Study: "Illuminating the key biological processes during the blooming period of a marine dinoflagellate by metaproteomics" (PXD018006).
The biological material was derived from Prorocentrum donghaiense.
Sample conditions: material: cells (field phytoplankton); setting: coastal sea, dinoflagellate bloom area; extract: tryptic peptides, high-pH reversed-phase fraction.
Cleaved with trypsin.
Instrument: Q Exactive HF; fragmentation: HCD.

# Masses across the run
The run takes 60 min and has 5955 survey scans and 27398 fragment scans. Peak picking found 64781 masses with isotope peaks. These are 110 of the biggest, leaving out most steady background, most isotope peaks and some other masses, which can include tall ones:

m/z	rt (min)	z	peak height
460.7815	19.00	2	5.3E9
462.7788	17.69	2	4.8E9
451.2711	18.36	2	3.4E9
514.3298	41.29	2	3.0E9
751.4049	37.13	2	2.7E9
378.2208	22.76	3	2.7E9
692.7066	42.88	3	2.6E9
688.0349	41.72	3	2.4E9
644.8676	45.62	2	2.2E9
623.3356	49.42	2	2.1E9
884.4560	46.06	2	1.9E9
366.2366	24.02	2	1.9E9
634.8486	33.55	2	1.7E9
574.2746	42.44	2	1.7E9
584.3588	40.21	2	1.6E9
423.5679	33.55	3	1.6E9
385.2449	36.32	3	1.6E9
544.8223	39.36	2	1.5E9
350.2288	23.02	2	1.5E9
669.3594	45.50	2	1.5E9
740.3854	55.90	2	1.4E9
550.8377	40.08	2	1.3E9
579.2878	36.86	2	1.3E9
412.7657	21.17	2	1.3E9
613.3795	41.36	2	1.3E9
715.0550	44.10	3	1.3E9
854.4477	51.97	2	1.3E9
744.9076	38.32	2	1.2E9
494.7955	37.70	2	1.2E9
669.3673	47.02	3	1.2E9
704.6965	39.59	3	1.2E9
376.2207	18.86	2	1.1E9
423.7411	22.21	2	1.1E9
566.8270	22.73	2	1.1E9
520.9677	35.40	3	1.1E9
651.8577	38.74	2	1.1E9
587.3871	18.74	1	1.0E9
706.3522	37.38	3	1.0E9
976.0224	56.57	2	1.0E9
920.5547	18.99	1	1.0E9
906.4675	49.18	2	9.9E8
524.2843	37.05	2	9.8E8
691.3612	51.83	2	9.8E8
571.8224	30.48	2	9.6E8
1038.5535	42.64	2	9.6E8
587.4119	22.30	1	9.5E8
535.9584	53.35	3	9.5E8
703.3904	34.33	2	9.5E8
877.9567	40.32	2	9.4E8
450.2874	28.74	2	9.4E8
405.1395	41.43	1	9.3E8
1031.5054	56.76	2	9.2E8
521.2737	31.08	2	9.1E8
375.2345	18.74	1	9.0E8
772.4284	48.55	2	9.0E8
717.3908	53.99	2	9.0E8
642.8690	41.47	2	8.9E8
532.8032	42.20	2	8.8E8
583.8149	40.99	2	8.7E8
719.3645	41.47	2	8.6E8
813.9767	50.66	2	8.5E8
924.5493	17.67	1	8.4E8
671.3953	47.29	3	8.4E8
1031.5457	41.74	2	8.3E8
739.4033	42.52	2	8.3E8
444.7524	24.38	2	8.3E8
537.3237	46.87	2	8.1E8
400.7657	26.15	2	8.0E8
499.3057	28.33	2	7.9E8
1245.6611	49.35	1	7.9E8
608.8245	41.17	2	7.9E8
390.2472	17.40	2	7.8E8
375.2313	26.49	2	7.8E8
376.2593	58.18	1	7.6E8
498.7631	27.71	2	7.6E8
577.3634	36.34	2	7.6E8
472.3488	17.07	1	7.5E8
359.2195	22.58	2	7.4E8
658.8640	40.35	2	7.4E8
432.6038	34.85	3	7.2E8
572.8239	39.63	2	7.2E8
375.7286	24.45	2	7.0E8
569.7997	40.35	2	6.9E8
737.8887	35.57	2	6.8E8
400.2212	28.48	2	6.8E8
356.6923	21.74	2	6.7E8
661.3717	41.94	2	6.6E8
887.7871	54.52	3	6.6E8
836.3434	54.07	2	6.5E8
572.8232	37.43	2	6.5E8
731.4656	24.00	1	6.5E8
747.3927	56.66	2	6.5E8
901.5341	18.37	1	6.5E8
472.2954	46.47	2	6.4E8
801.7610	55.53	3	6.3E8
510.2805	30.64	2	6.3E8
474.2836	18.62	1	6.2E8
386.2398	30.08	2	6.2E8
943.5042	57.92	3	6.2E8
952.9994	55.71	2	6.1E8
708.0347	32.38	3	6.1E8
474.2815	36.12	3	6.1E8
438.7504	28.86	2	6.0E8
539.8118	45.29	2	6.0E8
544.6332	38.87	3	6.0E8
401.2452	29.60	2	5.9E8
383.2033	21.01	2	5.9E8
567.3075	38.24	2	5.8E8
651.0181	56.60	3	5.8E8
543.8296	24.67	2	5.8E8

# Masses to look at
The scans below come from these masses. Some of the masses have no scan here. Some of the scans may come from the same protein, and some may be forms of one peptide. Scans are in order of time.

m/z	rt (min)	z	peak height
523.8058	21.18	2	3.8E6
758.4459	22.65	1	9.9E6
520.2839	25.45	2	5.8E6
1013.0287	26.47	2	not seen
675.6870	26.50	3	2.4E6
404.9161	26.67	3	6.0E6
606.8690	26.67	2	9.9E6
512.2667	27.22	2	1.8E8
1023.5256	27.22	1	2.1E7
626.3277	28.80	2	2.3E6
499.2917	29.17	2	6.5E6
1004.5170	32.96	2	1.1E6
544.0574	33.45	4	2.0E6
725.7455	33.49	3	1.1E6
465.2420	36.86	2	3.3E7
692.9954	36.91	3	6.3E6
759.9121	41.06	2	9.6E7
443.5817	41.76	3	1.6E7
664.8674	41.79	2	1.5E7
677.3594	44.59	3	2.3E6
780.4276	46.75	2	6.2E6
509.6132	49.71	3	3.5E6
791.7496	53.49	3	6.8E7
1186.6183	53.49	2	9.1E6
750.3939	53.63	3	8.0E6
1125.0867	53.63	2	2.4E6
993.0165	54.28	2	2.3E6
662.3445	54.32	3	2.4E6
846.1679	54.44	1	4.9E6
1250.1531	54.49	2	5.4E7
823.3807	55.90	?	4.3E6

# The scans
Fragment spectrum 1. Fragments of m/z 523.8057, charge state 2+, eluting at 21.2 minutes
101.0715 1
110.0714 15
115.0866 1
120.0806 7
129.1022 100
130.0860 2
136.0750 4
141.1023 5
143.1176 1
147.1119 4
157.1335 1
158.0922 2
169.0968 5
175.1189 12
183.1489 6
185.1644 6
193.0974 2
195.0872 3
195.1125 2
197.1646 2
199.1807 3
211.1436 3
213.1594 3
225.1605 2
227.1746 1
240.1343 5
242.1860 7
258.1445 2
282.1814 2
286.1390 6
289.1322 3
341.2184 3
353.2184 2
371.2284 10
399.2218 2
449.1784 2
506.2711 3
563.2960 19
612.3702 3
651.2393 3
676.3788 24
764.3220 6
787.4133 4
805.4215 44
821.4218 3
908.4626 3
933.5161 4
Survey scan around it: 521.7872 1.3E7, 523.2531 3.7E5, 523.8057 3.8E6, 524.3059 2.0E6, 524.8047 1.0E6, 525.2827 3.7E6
ID: IKEIGTVMR [0.98]
From: Calmodulin (PCOR1329_LOCUS66625, A0ABN9WHD7, Prorocentrum cordatum)
Fragment matches: y1-NH3 = 158.0922 | y1 = 175.1189 | b2-NH3 = 225.1605 | internal-GTV-H2O = 240.1343 | b2 = 242.1860 | internal-GTV = 258.1445 | y2-NH3 = 289.1322 | b3-H2O = 353.2184 | b3 = 371.2284 | y4 = 506.2711 | y5 = 563.2960 | y6 = 676.3788 | y7-H2O = 787.4133 | y7 = 805.4215 | y8 = 933.5161

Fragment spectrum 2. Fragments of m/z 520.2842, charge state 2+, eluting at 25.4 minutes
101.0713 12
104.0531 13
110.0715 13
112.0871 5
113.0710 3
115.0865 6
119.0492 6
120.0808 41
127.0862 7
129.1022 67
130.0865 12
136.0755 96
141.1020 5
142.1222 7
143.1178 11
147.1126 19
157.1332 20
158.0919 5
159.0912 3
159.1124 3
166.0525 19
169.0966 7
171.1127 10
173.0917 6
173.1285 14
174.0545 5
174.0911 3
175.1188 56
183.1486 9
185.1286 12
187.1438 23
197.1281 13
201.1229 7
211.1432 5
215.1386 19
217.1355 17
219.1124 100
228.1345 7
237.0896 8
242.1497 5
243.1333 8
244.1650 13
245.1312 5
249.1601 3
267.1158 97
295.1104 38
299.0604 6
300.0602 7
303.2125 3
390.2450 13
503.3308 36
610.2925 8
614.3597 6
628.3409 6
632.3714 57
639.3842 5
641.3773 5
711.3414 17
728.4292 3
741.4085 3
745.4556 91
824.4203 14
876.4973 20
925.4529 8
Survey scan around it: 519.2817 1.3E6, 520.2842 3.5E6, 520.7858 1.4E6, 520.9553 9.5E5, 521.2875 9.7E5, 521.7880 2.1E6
ID: YMIELSKR [0.99]
From: fructose-bisphosphatase (PCOR1329_LOCUS15409, A0ABN9QWS0, Prorocentrum cordatum)
Fragment matches: M immonium = 104.0531 | R-NH3 immonium = 112.0871 | Y immonium = 136.0755 | y1-NH3 = 158.0919 | internal-LS-CO = 173.1285 | y1 = 175.1188 | internal-LS = 201.1229 | internal-IE-CO = 215.1386 | internal-MI-CO = 217.1355 | internal-IE = 243.1333 | internal-MI = 245.1312 | a2 = 267.1158 | b2 = 295.1104 | y2 = 303.2125 | y3 = 390.2450 | y4 = 503.3308 | y5-H2O = 614.3597 | y5 = 632.3714 | y6-NH3 = 728.4292 | y6 = 745.4556 | y7 = 876.4973

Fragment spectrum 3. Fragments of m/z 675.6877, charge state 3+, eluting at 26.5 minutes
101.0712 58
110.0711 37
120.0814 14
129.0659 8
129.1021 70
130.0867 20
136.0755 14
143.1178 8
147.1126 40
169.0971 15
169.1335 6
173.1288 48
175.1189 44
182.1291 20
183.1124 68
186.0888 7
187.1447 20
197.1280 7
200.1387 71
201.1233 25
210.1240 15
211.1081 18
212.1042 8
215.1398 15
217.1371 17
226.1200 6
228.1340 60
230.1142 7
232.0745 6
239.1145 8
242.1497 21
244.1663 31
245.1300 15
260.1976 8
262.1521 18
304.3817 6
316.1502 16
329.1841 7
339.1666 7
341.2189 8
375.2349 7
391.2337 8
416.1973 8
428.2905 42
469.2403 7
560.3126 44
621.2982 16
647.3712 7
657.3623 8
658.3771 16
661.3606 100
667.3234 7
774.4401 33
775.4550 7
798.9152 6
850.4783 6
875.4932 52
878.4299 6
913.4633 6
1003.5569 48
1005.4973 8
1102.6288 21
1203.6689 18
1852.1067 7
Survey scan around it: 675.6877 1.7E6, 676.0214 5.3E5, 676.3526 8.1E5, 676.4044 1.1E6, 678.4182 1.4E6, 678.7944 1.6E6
ID: QVQNNTHTVQTLTGQISR [0.99]
From: Uncharacterized protein (PCOR1329_LOCUS70428, A0ABN9WTP4, Prorocentrum cordatum)
Fragment matches: a1 = 101.0712 | H immonium = 110.0711 | internal-TV-CO = 173.1288 | y1 = 175.1189 | internal-TV-H2O = 183.1124 | internal-GQ = 186.0888 | internal-TL-CO = 187.1447 | internal-TL-H2O = 197.1280 | a2 = 200.1387 | internal-TV = 201.1233 | b2-H2O = 210.1240 | b2-NH3 = 211.1081 | internal-QT-H2O = 212.1042 | internal-TL = 215.1398 | b2 = 228.1340 | internal-QT = 230.1142 | internal-TH = 239.1145 | internal-QI = 242.1497 | y2 = 262.1521 | internal-TVQ = 329.1841 | b3-NH3 = 339.1666 | y3 = 375.2349 | y5 = 560.3126 | y6 = 661.3606 | b6-H2O = 667.3234 | y7 = 774.4401 | y8 = 875.4932 | y9 = 1003.5569 | y10 = 1102.6288 | y11 = 1203.6689

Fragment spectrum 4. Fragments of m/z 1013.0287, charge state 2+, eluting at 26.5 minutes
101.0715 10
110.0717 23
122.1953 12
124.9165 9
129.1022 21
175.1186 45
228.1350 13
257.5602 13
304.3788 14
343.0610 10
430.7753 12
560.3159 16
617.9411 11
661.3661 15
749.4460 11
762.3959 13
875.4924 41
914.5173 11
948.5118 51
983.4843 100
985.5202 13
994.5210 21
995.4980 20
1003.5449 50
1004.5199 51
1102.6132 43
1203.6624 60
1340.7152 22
The same neutral mass as scan 3, at another charge and at about the same time. The peaks in common include that scan's b2, y1, y5, y6, y8, y9, y10 and y11.
ID: QVQNNTHTVQTLTGQISR [0.99]
From: Uncharacterized protein (PCOR1329_LOCUS70428, A0ABN9WTP4, Prorocentrum cordatum)
Fragment matches: a1 = 101.0715 | H immonium = 110.0717 | y1 = 175.1186 | b2 = 228.1350 | y5 = 560.3159 | y6 = 661.3661 | y8 = 875.4924 | y9 = 1003.5449 | prec-NH3^2 = 1004.5199 | y10 = 1102.6132 | y11 = 1203.6624 | y12 = 1340.7152

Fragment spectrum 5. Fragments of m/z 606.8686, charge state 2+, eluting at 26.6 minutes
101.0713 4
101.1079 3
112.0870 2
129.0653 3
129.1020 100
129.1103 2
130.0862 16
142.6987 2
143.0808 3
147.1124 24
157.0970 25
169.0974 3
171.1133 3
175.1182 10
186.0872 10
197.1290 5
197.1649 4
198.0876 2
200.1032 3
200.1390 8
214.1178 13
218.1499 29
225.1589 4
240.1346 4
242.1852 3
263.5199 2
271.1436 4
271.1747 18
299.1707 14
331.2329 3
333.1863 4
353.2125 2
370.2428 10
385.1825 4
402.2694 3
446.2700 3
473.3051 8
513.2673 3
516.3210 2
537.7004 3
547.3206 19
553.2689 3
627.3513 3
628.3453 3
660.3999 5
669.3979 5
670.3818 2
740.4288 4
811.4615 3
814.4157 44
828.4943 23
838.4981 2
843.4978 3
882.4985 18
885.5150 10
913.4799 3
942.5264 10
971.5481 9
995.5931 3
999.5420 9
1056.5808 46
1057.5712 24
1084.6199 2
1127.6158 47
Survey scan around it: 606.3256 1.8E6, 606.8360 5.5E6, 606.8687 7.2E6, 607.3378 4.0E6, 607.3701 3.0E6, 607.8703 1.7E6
ID: KALQGELAALAK [0.85] or KALGQELAALAK [0.15]
The peaks leave doubt about the order of one residue pair.
From: Uncharacterized protein (PCOR1329_LOCUS51242, A0ABN9USC6, Prorocentrum cordatum)
Fragment matches under the best match: Q immonium = 101.0713 | a1 = 101.1079 | y1-H2O = 129.1020 | y1-NH3 = 130.0862 | y1 = 147.1124 | b2 = 200.1390 | y2 = 218.1499 | y3 = 331.2329 | y4 = 402.2694 | y5 = 473.3051 | b6 = 627.3513 | b7 = 740.4288 | b8 = 811.4615 | b9 = 882.4985 | b10 = 995.5931 | y11 = 1084.6199

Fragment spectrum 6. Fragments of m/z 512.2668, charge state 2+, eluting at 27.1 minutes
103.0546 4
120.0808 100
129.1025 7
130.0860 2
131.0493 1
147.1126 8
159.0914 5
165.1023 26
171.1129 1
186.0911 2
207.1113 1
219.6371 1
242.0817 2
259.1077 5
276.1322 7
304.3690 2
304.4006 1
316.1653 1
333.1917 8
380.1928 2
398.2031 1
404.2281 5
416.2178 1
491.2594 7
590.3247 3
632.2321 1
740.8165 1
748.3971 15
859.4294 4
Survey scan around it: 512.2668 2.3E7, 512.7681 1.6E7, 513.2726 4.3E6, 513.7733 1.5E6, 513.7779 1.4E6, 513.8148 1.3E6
ID: FQGTVSAWK [0.99]
From: RRM domain-containing protein (PCOR1329_LOCUS28560, A0ABN9SEB3, Prorocentrum cordatum)
Fragment matches: F immonium = 120.0808 | y1-H2O = 129.1025 | y1-NH3 = 130.0860 | y1 = 147.1126 | W immonium = 159.0914 | b2-NH3 = 259.1077 | b2 = 276.1322 | y2-NH3 = 316.1653 | y2 = 333.1917 | y3 = 404.2281 | y4 = 491.2594 | y5 = 590.3247 | y7 = 748.3971 | y8-NH3 = 859.4294

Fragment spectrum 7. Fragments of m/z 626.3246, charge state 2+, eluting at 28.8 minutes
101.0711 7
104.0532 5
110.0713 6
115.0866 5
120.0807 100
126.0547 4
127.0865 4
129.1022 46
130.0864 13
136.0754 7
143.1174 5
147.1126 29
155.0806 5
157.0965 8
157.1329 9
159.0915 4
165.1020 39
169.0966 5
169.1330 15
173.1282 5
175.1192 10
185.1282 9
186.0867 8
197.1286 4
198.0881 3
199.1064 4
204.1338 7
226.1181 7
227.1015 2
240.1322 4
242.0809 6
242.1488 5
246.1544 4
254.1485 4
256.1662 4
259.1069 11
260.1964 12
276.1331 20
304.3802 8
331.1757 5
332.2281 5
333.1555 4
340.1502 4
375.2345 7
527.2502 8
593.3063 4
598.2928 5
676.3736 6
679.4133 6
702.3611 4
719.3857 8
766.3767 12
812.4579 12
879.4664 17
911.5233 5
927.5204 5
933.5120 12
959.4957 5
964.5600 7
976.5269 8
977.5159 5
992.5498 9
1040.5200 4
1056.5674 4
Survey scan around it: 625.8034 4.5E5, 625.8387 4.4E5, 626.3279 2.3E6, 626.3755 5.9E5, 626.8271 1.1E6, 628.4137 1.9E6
Against scan 6, the neutral mass is about 228.12 Da heavier. The peaks in common include scan 6's b2 and y1. Moved by the same mass: scan 6's y4 to 719.3857 (y6 here), y7 to 976.5269 (y9 here).
ID: FQGTVSAWK(carb)GK [0.70]
From: RRM domain-containing protein (PCOR1329_LOCUS28560, A0ABN9SEB3, Prorocentrum cordatum), if the peptide is right
Fragment matches: Q immonium = 101.0711 | F immonium = 120.0807 | y1-H2O = 129.1022 | y1-NH3 = 130.0864 | y1 = 147.1126 | W immonium = 159.0915 | y2 = 204.1338 | b2-NH3 = 259.1069 | b2 = 276.1331 | b3 = 333.1555 | y3 = 375.2345 | y6-NH3 = 702.3611 | y6 = 719.3857 | y9-NH3 = 959.4957 | y9 = 976.5269

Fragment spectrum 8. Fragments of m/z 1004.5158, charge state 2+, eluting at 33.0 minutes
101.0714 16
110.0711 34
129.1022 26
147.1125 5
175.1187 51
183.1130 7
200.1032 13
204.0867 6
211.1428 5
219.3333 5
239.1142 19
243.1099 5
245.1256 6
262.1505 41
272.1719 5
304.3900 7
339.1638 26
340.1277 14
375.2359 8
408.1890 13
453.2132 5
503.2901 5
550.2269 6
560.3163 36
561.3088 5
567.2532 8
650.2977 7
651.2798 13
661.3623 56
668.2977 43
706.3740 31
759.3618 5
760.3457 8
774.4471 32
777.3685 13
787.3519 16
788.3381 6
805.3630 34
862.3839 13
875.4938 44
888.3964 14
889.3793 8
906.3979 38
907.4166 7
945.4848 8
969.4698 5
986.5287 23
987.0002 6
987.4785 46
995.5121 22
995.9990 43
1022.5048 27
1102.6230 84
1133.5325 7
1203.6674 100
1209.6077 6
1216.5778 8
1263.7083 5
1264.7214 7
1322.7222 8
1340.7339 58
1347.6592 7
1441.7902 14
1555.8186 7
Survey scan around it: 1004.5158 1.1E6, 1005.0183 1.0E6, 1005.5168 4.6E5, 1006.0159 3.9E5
Against scan 3, the neutral mass is about 17.02 Da lighter. Shared peaks include that scan's y2, y3, y5, y6, y7, y8, y10 and y11.
ID: (pyro)-QVQNNTHTVQTLTGQISR [0.99]
From: Uncharacterized protein (PCOR1329_LOCUS70428, A0ABN9WTP4, Prorocentrum cordatum)
Fragment matches: Q immonium = 101.0714 | H immonium = 110.0711 | y1 = 175.1187 | a2 = 183.1130 | internal-TH = 239.1142 | internal-QN = 243.1099 | y2-NH3 = 245.1256 | y2 = 262.1505 | b3 = 339.1638 | y3 = 375.2359 | b4 = 453.2132 | y4 = 503.2901 | b5-NH3 = 550.2269 | y5 = 560.3163 | b5 = 567.2532 | b6-H2O = 650.2977 | b6-NH3 = 651.2798 | y6 = 661.3623 | b6 = 668.2977 | y7 = 774.4471 | a7 = 777.3685 | b7-H2O = 787.3519 | b7-NH3 = 788.3381 | b7 = 805.3630 | y8 = 875.4938 | b8-H2O = 888.3964 | b8-NH3 = 889.3793 | b8 = 906.3979 | y9-NH3 = 986.5287 | b9-H2O = 987.4785 | prec-H2O^2 = 995.5121 | prec-NH3^2 = 995.9990 | y10 = 1102.6230 | b10 = 1133.5325 | y11 = 1203.6674 | b11-H2O = 1216.5778 | y12-H2O = 1322.7222 | y12 = 1340.7339 | b12 = 1347.6592 | y13 = 1441.7902 | y14 = 1555.8186

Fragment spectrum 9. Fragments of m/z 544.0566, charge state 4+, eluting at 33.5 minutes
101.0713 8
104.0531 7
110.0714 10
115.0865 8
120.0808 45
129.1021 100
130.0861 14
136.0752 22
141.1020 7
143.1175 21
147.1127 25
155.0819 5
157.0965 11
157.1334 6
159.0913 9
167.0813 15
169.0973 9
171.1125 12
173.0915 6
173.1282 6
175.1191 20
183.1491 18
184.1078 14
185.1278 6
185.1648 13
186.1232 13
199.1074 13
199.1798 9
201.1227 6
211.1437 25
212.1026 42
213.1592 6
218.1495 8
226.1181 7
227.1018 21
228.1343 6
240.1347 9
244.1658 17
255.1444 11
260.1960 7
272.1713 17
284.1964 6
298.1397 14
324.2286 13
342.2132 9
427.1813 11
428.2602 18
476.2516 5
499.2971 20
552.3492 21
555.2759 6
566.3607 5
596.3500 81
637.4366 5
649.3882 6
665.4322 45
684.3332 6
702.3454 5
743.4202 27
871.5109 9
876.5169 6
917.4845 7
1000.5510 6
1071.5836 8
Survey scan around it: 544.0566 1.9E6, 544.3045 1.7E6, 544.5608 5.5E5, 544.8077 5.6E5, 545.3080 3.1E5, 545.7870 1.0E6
ID: VGGKPIIPNPEAEKFPAGVPR [0.99]
From: Uncharacterized protein (PCOR1329_LOCUS38157, A0ABN9TDY1, Prorocentrum cordatum)
Fragment matches: F immonium = 120.0808 | a2 = 129.1021 | internal-PA-CO = 141.1020 | b2 = 157.0965 | internal-PA = 169.0973 | y1 = 175.1191 | internal-PI-CO = 183.1491 | internal-PN-CO = 184.1078 | y3^2 = 186.1232 | internal-PE-CO = 199.1074 | internal-PI = 211.1437 | internal-PN = 212.1026 | internal-PAG = 226.1181 | internal-PE = 227.1018 | internal-AGV = 228.1343 | y2-NH3 = 255.1444 | y2 = 272.1713 | internal-PEA = 298.1397 | internal-PII = 324.2286 | b4 = 342.2132 | internal-PEAE = 427.1813 | y4 = 428.2602 | internal-AEKF = 476.2516 | y5 = 499.2971 | b6 = 552.3492 | internal-PEAEK = 555.2759 | y6 = 596.3500 | a7 = 637.4366 | b7 = 665.4322 | internal-PEAEKF = 702.3454 | y7 = 743.4202 | y8 = 871.5109 | y9 = 1000.5510 | y10 = 1071.5836

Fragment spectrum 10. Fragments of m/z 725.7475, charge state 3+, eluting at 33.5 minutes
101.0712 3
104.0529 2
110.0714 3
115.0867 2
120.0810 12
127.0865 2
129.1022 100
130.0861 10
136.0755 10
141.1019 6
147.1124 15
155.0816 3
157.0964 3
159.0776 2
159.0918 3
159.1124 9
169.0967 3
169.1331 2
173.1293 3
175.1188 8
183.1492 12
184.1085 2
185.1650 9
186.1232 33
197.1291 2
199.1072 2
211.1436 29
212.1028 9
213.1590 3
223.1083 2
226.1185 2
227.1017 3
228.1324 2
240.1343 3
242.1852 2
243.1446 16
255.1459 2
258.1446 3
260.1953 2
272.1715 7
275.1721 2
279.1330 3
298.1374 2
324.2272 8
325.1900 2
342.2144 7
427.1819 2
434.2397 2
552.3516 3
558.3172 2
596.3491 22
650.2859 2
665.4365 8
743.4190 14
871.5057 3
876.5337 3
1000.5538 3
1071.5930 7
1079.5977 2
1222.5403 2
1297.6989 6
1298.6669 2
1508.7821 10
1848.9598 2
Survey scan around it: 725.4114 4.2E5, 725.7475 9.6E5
ID: VGGKPIIPNPEAEKFPAGVPR at M+2 [0.99]
From: Uncharacterized protein (PCOR1329_LOCUS38157, A0ABN9TDY1, Prorocentrum cordatum)
Fragment matches: F immonium = 120.0810 | a2 = 129.1022 | internal-PA-CO = 141.1019 | b2 = 157.0964 | internal-PA = 169.0967 | internal-VP-CO = 169.1331 | y1 = 175.1188 | internal-PI-CO = 183.1492 | internal-PN-CO = 184.1085 | y3^2 = 186.1232 | internal-VP = 197.1291 | internal-PE-CO = 199.1072 | internal-PI = 211.1436 | internal-PN = 212.1028 | internal-PAG = 226.1185 | internal-PE = 227.1017 | internal-AGV = 228.1324 | internal-EK-H2O = 240.1343 | internal-GGK = 243.1446 | y2-NH3 = 255.1459 | internal-EK = 258.1446 | y2 = 272.1715 | internal-PEA = 298.1374 | internal-PII = 324.2272 | b4-NH3 = 325.1900 | b4 = 342.2144 | internal-PEAE = 427.1819 | b6 = 552.3516 | y6 = 596.3491 | b7 = 665.4365 | y7 = 743.4190 | y8 = 871.5057 | b9 = 876.5337 | y9 = 1000.5538 | y10 = 1071.5930 | y12 = 1297.6989 | y14 = 1508.7821

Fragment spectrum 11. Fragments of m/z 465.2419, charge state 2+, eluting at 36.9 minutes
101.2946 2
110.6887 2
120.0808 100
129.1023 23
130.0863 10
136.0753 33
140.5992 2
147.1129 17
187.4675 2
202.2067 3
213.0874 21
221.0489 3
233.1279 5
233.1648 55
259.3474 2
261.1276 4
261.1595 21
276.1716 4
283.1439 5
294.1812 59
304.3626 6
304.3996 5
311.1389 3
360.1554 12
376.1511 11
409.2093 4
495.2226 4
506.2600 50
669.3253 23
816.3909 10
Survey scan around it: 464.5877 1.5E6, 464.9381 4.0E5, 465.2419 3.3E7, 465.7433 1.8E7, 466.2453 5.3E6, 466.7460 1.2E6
ID: IFYPDFK [0.99]
From: Uncharacterized protein (PCOR1329_LOCUS72574, A0ABN9X1I9, Prorocentrum cordatum)
Fragment matches: F immonium = 120.0808 | y1-H2O = 129.1023 | y1-NH3 = 130.0863 | Y immonium = 136.0753 | y1 = 147.1129 | internal-PD = 213.0874 | a2 = 233.1648 | b2 = 261.1595 | y2-H2O = 276.1716 | internal-FY-CO = 283.1439 | y2 = 294.1812 | internal-FY = 311.1389 | internal-PDF = 360.1554 | internal-YPD = 376.1511 | y3 = 409.2093 | y4 = 506.2600 | y5 = 669.3253 | y6 = 816.3909

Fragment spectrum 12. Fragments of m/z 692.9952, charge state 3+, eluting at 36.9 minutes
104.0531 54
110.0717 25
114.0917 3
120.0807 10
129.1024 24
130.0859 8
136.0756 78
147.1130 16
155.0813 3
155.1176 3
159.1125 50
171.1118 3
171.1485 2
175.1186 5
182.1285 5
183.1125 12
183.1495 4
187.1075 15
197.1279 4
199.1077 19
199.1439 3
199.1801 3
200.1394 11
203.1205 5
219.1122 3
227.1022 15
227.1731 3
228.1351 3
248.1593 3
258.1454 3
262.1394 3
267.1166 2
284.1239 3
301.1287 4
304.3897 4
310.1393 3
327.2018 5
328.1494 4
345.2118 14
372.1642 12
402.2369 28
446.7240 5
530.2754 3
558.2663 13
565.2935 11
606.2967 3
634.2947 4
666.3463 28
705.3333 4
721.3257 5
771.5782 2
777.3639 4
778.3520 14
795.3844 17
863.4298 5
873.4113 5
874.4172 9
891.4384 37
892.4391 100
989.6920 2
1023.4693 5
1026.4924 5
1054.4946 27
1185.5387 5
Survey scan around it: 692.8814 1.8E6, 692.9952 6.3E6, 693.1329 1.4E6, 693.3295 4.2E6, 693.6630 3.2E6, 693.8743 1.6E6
ID: SVAYHYGLYMPETYGPTK [0.99]
From: Uncharacterized protein (PCOR1329_LOCUS72574, A0ABN9X1I9, Prorocentrum cordatum)
Fragment matches: M immonium = 104.0531 | H immonium = 110.0717 | y1-H2O = 129.1024 | y1-NH3 = 130.0859 | Y immonium = 136.0756 | y1 = 147.1130 | internal-GP = 155.0813 | a2 = 159.1125 | internal-VA = 171.1118 | b2 = 187.1075 | internal-PT = 199.1077 | internal-PE = 227.1022 | y2 = 248.1593 | b3 = 258.1454 | internal-YH = 301.1287 | internal-PET-H2O = 310.1393 | y3-H2O = 327.2018 | internal-PET = 328.1494 | y3 = 345.2118 | internal-AYH = 372.1642 | y4 = 402.2369 | y8^2 = 446.7240 | a5 = 530.2754 | b5 = 558.2663 | y5 = 565.2935 | y6 = 666.3463 | b6 = 721.3257 | y7-H2O = 777.3639 | b7 = 778.3520 | y7 = 795.3844 | b8-H2O = 873.4113 | y8-H2O = 874.4172 | b8 = 891.4384 | y8 = 892.4391 | y9 = 1023.4693 | b9 = 1054.4946 | b10 = 1185.5387

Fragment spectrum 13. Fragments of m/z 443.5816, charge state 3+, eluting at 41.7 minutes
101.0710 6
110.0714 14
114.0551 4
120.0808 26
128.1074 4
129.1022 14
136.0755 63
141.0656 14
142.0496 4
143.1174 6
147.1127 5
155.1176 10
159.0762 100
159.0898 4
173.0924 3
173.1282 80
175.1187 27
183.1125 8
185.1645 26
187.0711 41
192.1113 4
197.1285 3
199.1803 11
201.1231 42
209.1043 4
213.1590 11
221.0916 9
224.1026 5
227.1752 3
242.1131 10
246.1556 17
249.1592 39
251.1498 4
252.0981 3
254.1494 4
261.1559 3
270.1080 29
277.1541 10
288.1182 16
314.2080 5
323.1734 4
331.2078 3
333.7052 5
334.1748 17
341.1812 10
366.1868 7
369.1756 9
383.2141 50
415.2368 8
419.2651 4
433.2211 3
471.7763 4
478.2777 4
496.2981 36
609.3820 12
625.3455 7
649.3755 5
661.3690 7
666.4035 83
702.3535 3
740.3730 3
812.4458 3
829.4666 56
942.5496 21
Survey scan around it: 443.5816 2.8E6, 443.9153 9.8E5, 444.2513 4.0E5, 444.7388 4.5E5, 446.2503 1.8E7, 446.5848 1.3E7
ID: DATVLYGLIHAR [0.99]
From: Casein kinase II subunit beta (PCOR1329_LOCUS13496, A0ABN9QUC9, Prorocentrum cordatum)
Fragment matches: H immonium = 110.0714 | Y immonium = 136.0755 | a2 = 159.0762 | internal-AT = 173.0924 | internal-TV-CO = 173.1282 | y1 = 175.1187 | internal-TV-H2O = 183.1125 | internal-VL-CO = 185.1645 | b2 = 187.0711 | y3^2 = 192.1113 | internal-LI-CO = 199.1803 | internal-TV = 201.1231 | internal-HA = 209.1043 | internal-VL = 213.1590 | internal-YG = 221.0916 | internal-LI = 227.1752 | y2 = 246.1556 | internal-LY-CO = 249.1592 | internal-IH = 251.1498 | b3-H2O = 270.1080 | internal-LY = 277.1541 | b3 = 288.1182 | internal-TVL = 314.2080 | y6^2 = 333.7052 | internal-LYG = 334.1748 | y3-NH3 = 366.1868 | b4-H2O = 369.1756 | y3 = 383.2141 | y7^2 = 415.2368 | y8^2 = 471.7763 | y4 = 496.2981 | y5 = 609.3820 | y6-NH3 = 649.3755 | y6 = 666.4035 | y7-NH3 = 812.4458 | y7 = 829.4666 | y8 = 942.5496

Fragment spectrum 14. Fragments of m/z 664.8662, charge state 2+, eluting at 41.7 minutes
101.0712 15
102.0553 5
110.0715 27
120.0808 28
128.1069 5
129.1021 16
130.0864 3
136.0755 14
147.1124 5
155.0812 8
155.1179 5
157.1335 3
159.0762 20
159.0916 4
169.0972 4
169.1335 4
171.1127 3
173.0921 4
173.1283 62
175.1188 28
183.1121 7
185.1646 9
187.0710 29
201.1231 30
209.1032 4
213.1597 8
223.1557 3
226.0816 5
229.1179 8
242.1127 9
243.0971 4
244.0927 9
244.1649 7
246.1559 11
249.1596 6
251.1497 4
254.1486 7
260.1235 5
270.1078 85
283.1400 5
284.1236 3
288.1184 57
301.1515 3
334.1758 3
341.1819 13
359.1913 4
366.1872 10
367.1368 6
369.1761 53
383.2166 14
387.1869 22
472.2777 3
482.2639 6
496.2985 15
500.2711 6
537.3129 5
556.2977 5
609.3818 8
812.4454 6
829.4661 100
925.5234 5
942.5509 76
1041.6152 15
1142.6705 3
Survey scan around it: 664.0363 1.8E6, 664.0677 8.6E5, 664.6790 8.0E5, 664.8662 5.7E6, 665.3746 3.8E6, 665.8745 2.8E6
Same neutral mass as scan 13, at another charge and at about the same time. The peaks in common include scan 13's b3, y1, y2, y3, y4, y5, y7 and y8.
ID: DATVLYGLIHAR [0.90]
From: Casein kinase II subunit beta (PCOR1329_LOCUS13496, A0ABN9QUC9, Prorocentrum cordatum)
Fragment matches: H immonium = 110.0715 | Y immonium = 136.0755 | internal-AT-H2O = 155.0812 | a2 = 159.0762 | internal-GL = 171.1127 | internal-AT = 173.0921 | internal-TV-CO = 173.1283 | y1 = 175.1188 | internal-TV-H2O = 183.1121 | internal-VL-CO = 185.1646 | b2 = 187.0710 | internal-TV = 201.1231 | internal-HA = 209.1032 | internal-VL = 213.1597 | internal-IH-CO = 223.1557 | y2 = 246.1559 | internal-IH = 251.1497 | a3 = 260.1235 | b3-H2O = 270.1078 | b3 = 288.1184 | internal-LYG = 334.1758 | a4 = 359.1913 | y3-NH3 = 366.1872 | b4-H2O = 369.1761 | y3 = 383.2166 | b4 = 387.1869 | a5 = 472.2777 | b5-H2O = 482.2639 | y4 = 496.2985 | b5 = 500.2711 | y5 = 609.3818 | y7-NH3 = 812.4454 | y7 = 829.4661 | y8-NH3 = 925.5234 | y8 = 942.5509 | y9 = 1041.6152 | y10 = 1142.6705

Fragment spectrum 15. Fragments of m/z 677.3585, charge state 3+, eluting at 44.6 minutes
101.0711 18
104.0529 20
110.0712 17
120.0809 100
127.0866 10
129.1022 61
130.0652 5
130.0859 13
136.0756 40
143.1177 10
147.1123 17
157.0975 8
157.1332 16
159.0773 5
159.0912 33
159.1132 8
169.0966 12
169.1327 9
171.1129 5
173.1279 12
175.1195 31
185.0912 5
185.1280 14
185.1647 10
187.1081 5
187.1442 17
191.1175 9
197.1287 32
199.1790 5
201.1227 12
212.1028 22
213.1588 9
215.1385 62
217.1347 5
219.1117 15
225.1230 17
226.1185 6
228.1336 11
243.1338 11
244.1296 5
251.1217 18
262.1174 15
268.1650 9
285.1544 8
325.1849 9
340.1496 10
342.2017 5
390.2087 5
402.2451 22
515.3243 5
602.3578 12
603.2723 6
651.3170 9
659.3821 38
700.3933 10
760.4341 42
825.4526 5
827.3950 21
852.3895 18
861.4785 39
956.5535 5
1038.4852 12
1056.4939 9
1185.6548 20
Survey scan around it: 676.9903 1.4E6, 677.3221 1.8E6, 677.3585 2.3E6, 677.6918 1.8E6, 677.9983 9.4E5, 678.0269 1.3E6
ID: ELDMDKLPNITTGSLGLGR [0.99]
From: 40S ribosomal protein S17 (PCOR1329_LOCUS47465, A0ABN9UD53, Prorocentrum cordatum)
Fragment matches: M immonium = 104.0529 | y1 = 175.1195 | a2 = 215.1385 | b2-H2O = 225.1230 | internal-GLG = 228.1336 | b2 = 243.1338 | internal-LPN = 325.1849 | b3-H2O = 340.1496 | y4 = 402.2451 | y5 = 515.3243 | y6 = 602.3578 | y7 = 659.3821 | y8 = 760.4341 | b7-H2O = 827.3950 | y9 = 861.4785 | y10-H2O = 956.5535 | b9-H2O = 1038.4852 | b9 = 1056.4939 | y12 = 1185.6548

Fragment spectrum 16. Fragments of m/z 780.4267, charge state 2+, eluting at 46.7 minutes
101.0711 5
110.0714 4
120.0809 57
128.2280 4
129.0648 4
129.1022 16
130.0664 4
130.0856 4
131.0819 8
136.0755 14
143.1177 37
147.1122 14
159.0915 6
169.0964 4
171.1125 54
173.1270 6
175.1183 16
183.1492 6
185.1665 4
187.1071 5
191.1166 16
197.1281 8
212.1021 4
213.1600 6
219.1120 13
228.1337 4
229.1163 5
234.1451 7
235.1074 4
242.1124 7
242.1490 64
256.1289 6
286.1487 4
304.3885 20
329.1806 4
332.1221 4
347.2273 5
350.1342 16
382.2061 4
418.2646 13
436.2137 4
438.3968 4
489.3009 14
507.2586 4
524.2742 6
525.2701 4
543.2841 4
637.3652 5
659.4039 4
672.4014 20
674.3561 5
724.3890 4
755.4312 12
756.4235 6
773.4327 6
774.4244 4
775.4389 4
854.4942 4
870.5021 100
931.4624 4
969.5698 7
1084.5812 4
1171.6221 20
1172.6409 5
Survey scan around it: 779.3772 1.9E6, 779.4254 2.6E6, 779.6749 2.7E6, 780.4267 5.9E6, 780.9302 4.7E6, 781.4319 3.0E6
ID: GLAFSDVPNGLAALSK [0.99]
From: Uncharacterized protein (PCOR1329_LOCUS47124, A0ABN9UBU8, Prorocentrum cordatum)
Fragment matches: F immonium = 120.0809 | y1-H2O = 129.1022 | y1-NH3 = 130.0856 | a2 = 143.1177 | y1 = 147.1122 | b2 = 171.1125 | internal-AF-CO = 191.1166 | internal-VP = 197.1281 | internal-PN = 212.1021 | internal-AF = 219.1120 | y2 = 234.1451 | internal-FS = 235.1074 | b3 = 242.1490 | internal-FSD-H2O = 332.1221 | y3 = 347.2273 | internal-FSD = 350.1342 | internal-PNGL = 382.2061 | y4 = 418.2646 | y5 = 489.3009 | y7 = 659.4039 | y8-H2O = 755.4312 | y8-NH3 = 756.4235 | y9 = 870.5021 | y10 = 969.5698 | y12 = 1171.6221

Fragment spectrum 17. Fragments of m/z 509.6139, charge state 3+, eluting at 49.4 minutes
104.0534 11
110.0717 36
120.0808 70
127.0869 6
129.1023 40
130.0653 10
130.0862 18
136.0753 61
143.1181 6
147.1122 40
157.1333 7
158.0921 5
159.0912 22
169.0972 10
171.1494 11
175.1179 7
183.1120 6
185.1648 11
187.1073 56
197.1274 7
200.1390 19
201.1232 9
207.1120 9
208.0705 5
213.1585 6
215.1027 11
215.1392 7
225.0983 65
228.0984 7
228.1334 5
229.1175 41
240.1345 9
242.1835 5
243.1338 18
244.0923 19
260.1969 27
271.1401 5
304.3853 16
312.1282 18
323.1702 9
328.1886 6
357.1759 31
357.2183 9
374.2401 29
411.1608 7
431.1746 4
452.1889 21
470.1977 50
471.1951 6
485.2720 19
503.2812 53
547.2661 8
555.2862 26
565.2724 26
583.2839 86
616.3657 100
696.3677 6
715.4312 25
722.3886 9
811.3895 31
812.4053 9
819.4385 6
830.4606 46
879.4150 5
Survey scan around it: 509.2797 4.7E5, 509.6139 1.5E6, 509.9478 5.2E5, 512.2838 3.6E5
ID: SHSTGILDVLENLK at M+1 [0.99]
From: Uncharacterized protein (PCOR1329_LOCUS51242, A0ABN9USC6, Prorocentrum cordatum)
Fragment matches: H immonium = 110.0717 | y1-H2O = 129.1023 | y1-NH3 = 130.0862 | y1 = 147.1122 | internal-VL-CO = 185.1648 | internal-DV-CO = 187.1073 | internal-NL-CO = 200.1390 | internal-LD-CO = 201.1232 | internal-VL = 213.1585 | internal-DV = 215.1027 | internal-LE-CO = 215.1392 | b2 = 225.0983 | internal-NL = 228.1334 | internal-LD = 229.1175 | y2-H2O = 242.1835 | internal-LE = 243.1338 | internal-EN = 244.0923 | y2 = 260.1969 | b3 = 312.1282 | internal-LDV = 328.1886 | internal-LEN = 357.1759 | y3-NH3 = 357.2183 | y3 = 374.2401 | b5-H2O = 452.1889 | b5 = 470.1977 | y4-H2O = 485.2720 | y4 = 503.2812 | a6 = 555.2862 | b6-H2O = 565.2724 | b6 = 583.2839 | y5 = 616.3657 | b7 = 696.3677 | y6 = 715.4312 | b8 = 811.3895 | y7 = 830.4606

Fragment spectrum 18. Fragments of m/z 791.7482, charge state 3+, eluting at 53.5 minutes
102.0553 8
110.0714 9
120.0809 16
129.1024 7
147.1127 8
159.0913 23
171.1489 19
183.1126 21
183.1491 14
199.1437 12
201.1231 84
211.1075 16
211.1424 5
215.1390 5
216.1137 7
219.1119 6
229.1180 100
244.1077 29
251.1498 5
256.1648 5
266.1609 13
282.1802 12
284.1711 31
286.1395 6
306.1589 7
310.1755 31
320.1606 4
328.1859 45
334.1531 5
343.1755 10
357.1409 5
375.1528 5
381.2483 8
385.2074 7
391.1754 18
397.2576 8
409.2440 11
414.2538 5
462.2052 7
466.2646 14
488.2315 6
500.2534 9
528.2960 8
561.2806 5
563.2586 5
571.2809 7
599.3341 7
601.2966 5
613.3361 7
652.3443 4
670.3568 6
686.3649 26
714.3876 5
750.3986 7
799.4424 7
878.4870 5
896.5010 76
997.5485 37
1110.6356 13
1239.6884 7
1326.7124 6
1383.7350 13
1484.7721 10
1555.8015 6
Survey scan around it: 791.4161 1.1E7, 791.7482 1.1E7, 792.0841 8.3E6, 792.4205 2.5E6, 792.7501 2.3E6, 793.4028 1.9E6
ID: EVVVGWFATGSEITPISAMIHK at M+1 [0.99]
From: MPN domain-containing protein (PCOR1329_LOCUS75636, A0ABN9XGP5, Prorocentrum cordatum)
Fragment matches: a1 = 102.0553 | H immonium = 110.0714 | F immonium = 120.0809 | y1-H2O = 129.1024 | y1 = 147.1127 | W immonium = 159.0913 | internal-VV-CO = 171.1489 | internal-PI-CO = 183.1491 | internal-VV = 199.1437 | a2 = 201.1231 | b2-H2O = 211.1075 | internal-PI = 211.1424 | internal-IT = 215.1390 | internal-GW-CO = 216.1137 | internal-FA = 219.1119 | b2 = 229.1180 | internal-GW = 244.1077 | internal-IH = 251.1498 | internal-VVG = 256.1648 | y2-H2O = 266.1609 | y2 = 284.1711 | internal-WF-CO = 306.1589 | b3-H2O = 310.1755 | internal-FAT = 320.1606 | b3 = 328.1859 | internal-WF = 334.1531 | internal-VGW = 343.1755 | internal-TGSE = 375.1528 | internal-GWF = 391.1754 | y3 = 397.2576 | b4-H2O = 409.2440 | b5-H2O = 466.2646 | internal-PISAM = 500.2534 | y4 = 528.2960 | y5 = 599.3341 | internal-PISAMI = 613.3361 | b6-H2O = 652.3443 | b6 = 670.3568 | y6 = 686.3649 | y7 = 799.4424 | y8-H2O = 878.4870 | y8 = 896.5010 | y9 = 997.5485 | y10 = 1110.6356 | y11 = 1239.6884 | y12 = 1326.7124 | y13 = 1383.7350 | y14 = 1484.7721 | y15 = 1555.8015

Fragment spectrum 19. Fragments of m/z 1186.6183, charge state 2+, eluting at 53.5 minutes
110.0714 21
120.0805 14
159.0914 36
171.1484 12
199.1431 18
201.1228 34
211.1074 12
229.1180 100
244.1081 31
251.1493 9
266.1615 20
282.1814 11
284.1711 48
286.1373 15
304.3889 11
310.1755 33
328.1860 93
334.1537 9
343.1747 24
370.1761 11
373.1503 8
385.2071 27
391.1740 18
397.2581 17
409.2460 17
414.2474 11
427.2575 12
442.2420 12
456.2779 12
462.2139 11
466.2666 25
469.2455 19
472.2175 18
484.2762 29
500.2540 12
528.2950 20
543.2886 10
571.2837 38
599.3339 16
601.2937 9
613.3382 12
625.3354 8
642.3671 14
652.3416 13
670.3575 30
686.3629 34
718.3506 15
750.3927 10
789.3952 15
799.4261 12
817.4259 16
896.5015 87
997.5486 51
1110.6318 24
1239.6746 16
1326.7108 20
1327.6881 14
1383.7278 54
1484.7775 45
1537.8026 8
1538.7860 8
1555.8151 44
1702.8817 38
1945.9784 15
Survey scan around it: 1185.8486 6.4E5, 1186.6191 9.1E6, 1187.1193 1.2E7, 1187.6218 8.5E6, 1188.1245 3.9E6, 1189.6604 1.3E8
ID: EVVVGWFATGSEITPISAMIHK [0.99]
From: MPN domain-containing protein (PCOR1329_LOCUS75636, A0ABN9XGP5, Prorocentrum cordatum)
Fragment matches: H immonium = 110.0714 | F immonium = 120.0805 | W immonium = 159.0914 | internal-VV-CO = 171.1484 | internal-VV = 199.1431 | a2 = 201.1228 | b2-H2O = 211.1074 | b2 = 229.1180 | internal-GW = 244.1081 | internal-IH = 251.1493 | y2-H2O = 266.1615 | y2 = 284.1711 | b3-H2O = 310.1755 | b3 = 328.1860 | internal-WF = 334.1537 | internal-VGW = 343.1747 | internal-GWF = 391.1740 | y3 = 397.2581 | b4-H2O = 409.2460 | b4 = 427.2575 | internal-VVGW = 442.2420 | a5 = 456.2779 | internal-GWFA = 462.2139 | b5-H2O = 466.2666 | b5 = 484.2762 | internal-PISAM = 500.2540 | y4 = 528.2950 | y5 = 599.3339 | internal-PISAMI = 613.3382 | b6-H2O = 652.3416 | b6 = 670.3575 | y6 = 686.3629 | b7 = 817.4259 | y8 = 896.5015 | y9 = 997.5486 | y10 = 1110.6318 | y11 = 1239.6746 | y12 = 1326.7108 | y13 = 1383.7278 | y14 = 1484.7775 | y15-H2O = 1537.8026 | y15-NH3 = 1538.7860 | y15 = 1555.8151 | y16 = 1702.8817 | y18 = 1945.9784

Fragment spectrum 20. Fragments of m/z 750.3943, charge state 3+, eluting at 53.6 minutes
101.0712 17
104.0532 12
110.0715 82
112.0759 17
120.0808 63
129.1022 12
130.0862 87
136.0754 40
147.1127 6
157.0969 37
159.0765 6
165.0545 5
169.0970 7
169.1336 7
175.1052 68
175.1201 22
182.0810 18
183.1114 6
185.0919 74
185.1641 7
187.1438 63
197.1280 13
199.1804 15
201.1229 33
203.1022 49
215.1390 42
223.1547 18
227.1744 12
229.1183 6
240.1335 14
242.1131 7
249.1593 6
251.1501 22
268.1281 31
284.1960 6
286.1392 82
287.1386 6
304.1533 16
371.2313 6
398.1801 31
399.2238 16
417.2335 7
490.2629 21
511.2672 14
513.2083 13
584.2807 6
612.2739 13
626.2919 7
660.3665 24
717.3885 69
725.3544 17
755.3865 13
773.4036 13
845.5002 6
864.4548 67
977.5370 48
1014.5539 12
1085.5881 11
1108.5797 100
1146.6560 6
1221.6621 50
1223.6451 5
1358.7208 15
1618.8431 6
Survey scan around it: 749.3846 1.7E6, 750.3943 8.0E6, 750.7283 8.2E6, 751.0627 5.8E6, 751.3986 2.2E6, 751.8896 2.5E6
ID: TTTLVDPYHIMLFGGLSVER [0.99]
From: RNA helicase (PCOR1329_LOCUS64937, A0ABN9WC76, Prorocentrum cordatum)
Fragment matches: M immonium = 104.0532 | H immonium = 110.0715 | F immonium = 120.0808 | Y immonium = 136.0754 | a2 = 175.1052 | y1 = 175.1201 | internal-LS-H2O = 183.1114 | b2-H2O = 185.0919 | internal-TL-CO = 187.1438 | internal-TL-H2O = 197.1280 | internal-LS = 201.1229 | b2 = 203.1022 | internal-TL = 215.1390 | internal-HI-CO = 223.1547 | internal-VE = 229.1183 | internal-HI = 251.1501 | b3-H2O = 286.1392 | b3 = 304.1533 | internal-PYH = 398.1801 | b4-H2O = 399.2238 | b4 = 417.2335 | y4 = 490.2629 | internal-PYHI = 511.2672 | internal-DPYH = 513.2083 | y6 = 660.3665 | y7 = 717.3885 | internal-PYHIML = 755.3865 | y8 = 864.4548 | y9 = 977.5370 | y10 = 1108.5797 | y11 = 1221.6621 | y12 = 1358.7208 | y14 = 1618.8431

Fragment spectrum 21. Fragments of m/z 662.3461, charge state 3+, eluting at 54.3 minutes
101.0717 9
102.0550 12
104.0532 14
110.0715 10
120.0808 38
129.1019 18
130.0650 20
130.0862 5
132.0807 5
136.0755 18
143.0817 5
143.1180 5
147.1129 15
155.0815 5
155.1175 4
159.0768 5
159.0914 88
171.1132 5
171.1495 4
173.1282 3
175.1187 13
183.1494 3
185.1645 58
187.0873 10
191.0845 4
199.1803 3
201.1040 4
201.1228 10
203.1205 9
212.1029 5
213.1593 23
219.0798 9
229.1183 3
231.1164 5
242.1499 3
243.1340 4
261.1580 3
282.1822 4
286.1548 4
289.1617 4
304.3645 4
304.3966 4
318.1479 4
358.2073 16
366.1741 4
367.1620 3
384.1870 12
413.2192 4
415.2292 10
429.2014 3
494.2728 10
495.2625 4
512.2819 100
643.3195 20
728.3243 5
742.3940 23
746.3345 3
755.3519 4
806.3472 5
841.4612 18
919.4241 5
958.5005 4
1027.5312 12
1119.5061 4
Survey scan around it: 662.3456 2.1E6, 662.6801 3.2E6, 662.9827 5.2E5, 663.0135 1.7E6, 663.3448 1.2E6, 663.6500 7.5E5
ID: LVSMVADELWVVMPGPNK [0.99]
From: ATP-dependent transporter ycf16 (PCOR1329_LOCUS29097, A0ABN9SEW8, Prorocentrum cordatum)
Fragment matches: E immonium = 102.0550 | M immonium = 104.0532 | y1-H2O = 129.1019 | y1-NH3 = 130.0862 | internal-VA-CO = 143.1180 | y1 = 147.1129 | internal-PG = 155.0815 | W immonium = 159.0914 | internal-VA = 171.1132 | a2 = 185.1645 | internal-SM-CO = 191.0845 | internal-MV-CO = 203.1205 | internal-PN = 212.1029 | b2 = 213.1593 | internal-SM = 219.0798 | internal-MV = 231.1164 | internal-EL = 243.1340 | y2 = 261.1580 | b3-H2O = 282.1822 | internal-WV = 286.1548 | internal-VSM = 318.1479 | y3 = 358.2073 | internal-PGPN = 366.1741 | b4-H2O = 413.2192 | y4 = 415.2292 | y5-NH3 = 495.2625 | y5 = 512.2819 | y6 = 643.3195 | y7 = 742.3940 | y8 = 841.4612 | b9 = 958.5005 | y9 = 1027.5312

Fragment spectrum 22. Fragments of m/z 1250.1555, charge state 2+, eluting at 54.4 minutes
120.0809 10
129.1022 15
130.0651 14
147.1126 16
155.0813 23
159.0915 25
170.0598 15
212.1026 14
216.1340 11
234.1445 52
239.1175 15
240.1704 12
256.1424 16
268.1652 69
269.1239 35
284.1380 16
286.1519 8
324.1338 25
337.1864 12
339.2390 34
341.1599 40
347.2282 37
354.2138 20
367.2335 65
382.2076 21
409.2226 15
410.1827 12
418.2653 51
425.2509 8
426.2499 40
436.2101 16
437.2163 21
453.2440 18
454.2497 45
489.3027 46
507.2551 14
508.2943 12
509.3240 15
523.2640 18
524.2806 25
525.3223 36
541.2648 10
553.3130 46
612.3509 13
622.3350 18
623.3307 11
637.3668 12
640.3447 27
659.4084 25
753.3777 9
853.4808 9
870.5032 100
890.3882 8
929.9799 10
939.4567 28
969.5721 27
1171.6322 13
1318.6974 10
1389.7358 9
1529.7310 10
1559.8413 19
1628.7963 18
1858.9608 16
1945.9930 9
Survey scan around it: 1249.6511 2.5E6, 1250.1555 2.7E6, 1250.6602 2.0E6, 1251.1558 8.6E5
ID: FGGYLSPSAGLKFSDVPNGLAALSK at M+3 [0.90]
From: Uncharacterized protein (PCOR1329_LOCUS47124, A0ABN9UBU8, Prorocentrum cordatum)
Fragment matches: F immonium = 120.0809 | y1-H2O = 129.1022 | y1 = 147.1126 | y2-H2O = 216.1340 | y2 = 234.1445 | internal-PNG = 269.1239 | y3 = 347.2282 | internal-PNGL = 382.2076 | y4 = 418.2653 | internal-PNGLA = 453.2440 | y5 = 489.3027 | internal-PNGLAA = 524.2806 | y7 = 659.4084 | y9-NH3 = 853.4808 | y9 = 870.5032 | b19-NH3^2 = 939.4567 | y10 = 969.5721 | y12 = 1171.6322 | y13 = 1318.6974

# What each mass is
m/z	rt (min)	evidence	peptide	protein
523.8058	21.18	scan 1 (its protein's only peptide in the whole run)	IKEIGTVMR	Calmodulin (A0ABN9WHD7) (rests on one peptide)
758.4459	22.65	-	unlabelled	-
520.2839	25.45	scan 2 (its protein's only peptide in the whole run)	YMIELSKR	fructose-bisphosphatase (A0ABN9QWS0) (rests on one peptide)
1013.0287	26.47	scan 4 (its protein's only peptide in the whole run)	QVQNNTHTVQTLTGQISR	Uncharacterized protein (A0ABN9WTP4) (rests on one peptide)
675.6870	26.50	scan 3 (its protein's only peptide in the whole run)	QVQNNTHTVQTLTGQISR	Uncharacterized protein (A0ABN9WTP4) (rests on one peptide)
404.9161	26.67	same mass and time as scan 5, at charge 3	KALQGELAALAK	Uncharacterized protein (A0ABN9USC6)
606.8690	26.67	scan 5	KALQGELAALAK	Uncharacterized protein (A0ABN9USC6)
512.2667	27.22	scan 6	FQGTVSAWK	RRM domain-containing protein (A0ABN9SEB3)
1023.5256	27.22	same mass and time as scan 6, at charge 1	FQGTVSAWK	RRM domain-containing protein (A0ABN9SEB3)
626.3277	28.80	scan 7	FQGTVSAWK(carb)GK (uncertain)	RRM domain-containing protein (A0ABN9SEB3), if the peptide is right
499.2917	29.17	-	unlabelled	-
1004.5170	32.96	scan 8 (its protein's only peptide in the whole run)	(pyro)-QVQNNTHTVQTLTGQISR	Uncharacterized protein (A0ABN9WTP4) (rests on one peptide)
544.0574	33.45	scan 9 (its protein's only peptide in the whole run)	VGGKPIIPNPEAEKFPAGVPR	Uncharacterized protein (A0ABN9TDY1) (rests on one peptide)
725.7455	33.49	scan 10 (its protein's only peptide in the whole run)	VGGKPIIPNPEAEKFPAGVPR at M+2	Uncharacterized protein (A0ABN9TDY1) (rests on one peptide)
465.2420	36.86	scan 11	IFYPDFK	Uncharacterized protein (A0ABN9X1I9)
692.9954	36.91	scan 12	SVAYHYGLYMPETYGPTK	Uncharacterized protein (A0ABN9X1I9)
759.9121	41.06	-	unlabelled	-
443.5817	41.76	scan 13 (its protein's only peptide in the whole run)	DATVLYGLIHAR	Casein kinase II subunit beta (A0ABN9QUC9) (rests on one peptide)
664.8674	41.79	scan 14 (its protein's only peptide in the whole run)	DATVLYGLIHAR	Casein kinase II subunit beta (A0ABN9QUC9) (rests on one peptide)
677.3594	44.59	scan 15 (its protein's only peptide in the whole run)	ELDMDKLPNITTGSLGLGR	40S ribosomal protein S17 (A0ABN9UD53) (rests on one peptide)
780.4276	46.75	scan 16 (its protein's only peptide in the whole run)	GLAFSDVPNGLAALSK	Uncharacterized protein (A0ABN9UBU8) (rests on one peptide)
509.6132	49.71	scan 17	SHSTGILDVLENLK at M+1	Uncharacterized protein (A0ABN9USC6)
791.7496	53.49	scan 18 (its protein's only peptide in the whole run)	EVVVGWFATGSEITPISAMIHK at M+1	MPN domain-containing protein (A0ABN9XGP5) (rests on one peptide)
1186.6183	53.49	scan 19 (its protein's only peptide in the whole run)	EVVVGWFATGSEITPISAMIHK	MPN domain-containing protein (A0ABN9XGP5) (rests on one peptide)
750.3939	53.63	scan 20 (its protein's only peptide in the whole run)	TTTLVDPYHIMLFGGLSVER	RNA helicase (A0ABN9WC76) (rests on one peptide)
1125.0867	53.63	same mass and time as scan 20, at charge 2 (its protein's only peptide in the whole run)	TTTLVDPYHIMLFGGLSVER	RNA helicase (A0ABN9WC76) (rests on one peptide)
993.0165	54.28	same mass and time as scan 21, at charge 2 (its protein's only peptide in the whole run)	LVSMVADELWVVMPGPNK	ATP-dependent transporter ycf16 (A0ABN9SEW8) (rests on one peptide)
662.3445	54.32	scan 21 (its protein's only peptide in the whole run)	LVSMVADELWVVMPGPNK	ATP-dependent transporter ycf16 (A0ABN9SEW8) (rests on one peptide)
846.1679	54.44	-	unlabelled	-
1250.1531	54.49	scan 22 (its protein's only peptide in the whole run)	FGGYLSPSAGLKFSDVPNGLAALSK at M+3	Uncharacterized protein (A0ABN9UBU8) (rests on one peptide)
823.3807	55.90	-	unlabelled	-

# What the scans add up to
- Scans 5 and 17: 2 peptides of Uncharacterized protein (PCOR1329_LOCUS51242, A0ABN9USC6, Prorocentrum cordatum). These scans cover residues 215-228 and 478-489 of its 703 residues.
- Scans 11 and 12: 2 peptides of Uncharacterized protein (PCOR1329_LOCUS72574, A0ABN9X1I9, Prorocentrum cordatum). These scans cover residues 66-83 and 171-177 of its 179 residues.
- Scans 16 and 22: 2 peptides of Uncharacterized protein (PCOR1329_LOCUS47124, A0ABN9UBU8, Prorocentrum cordatum). These scans cover residues 150-174 and 331-346 of its 425 residues.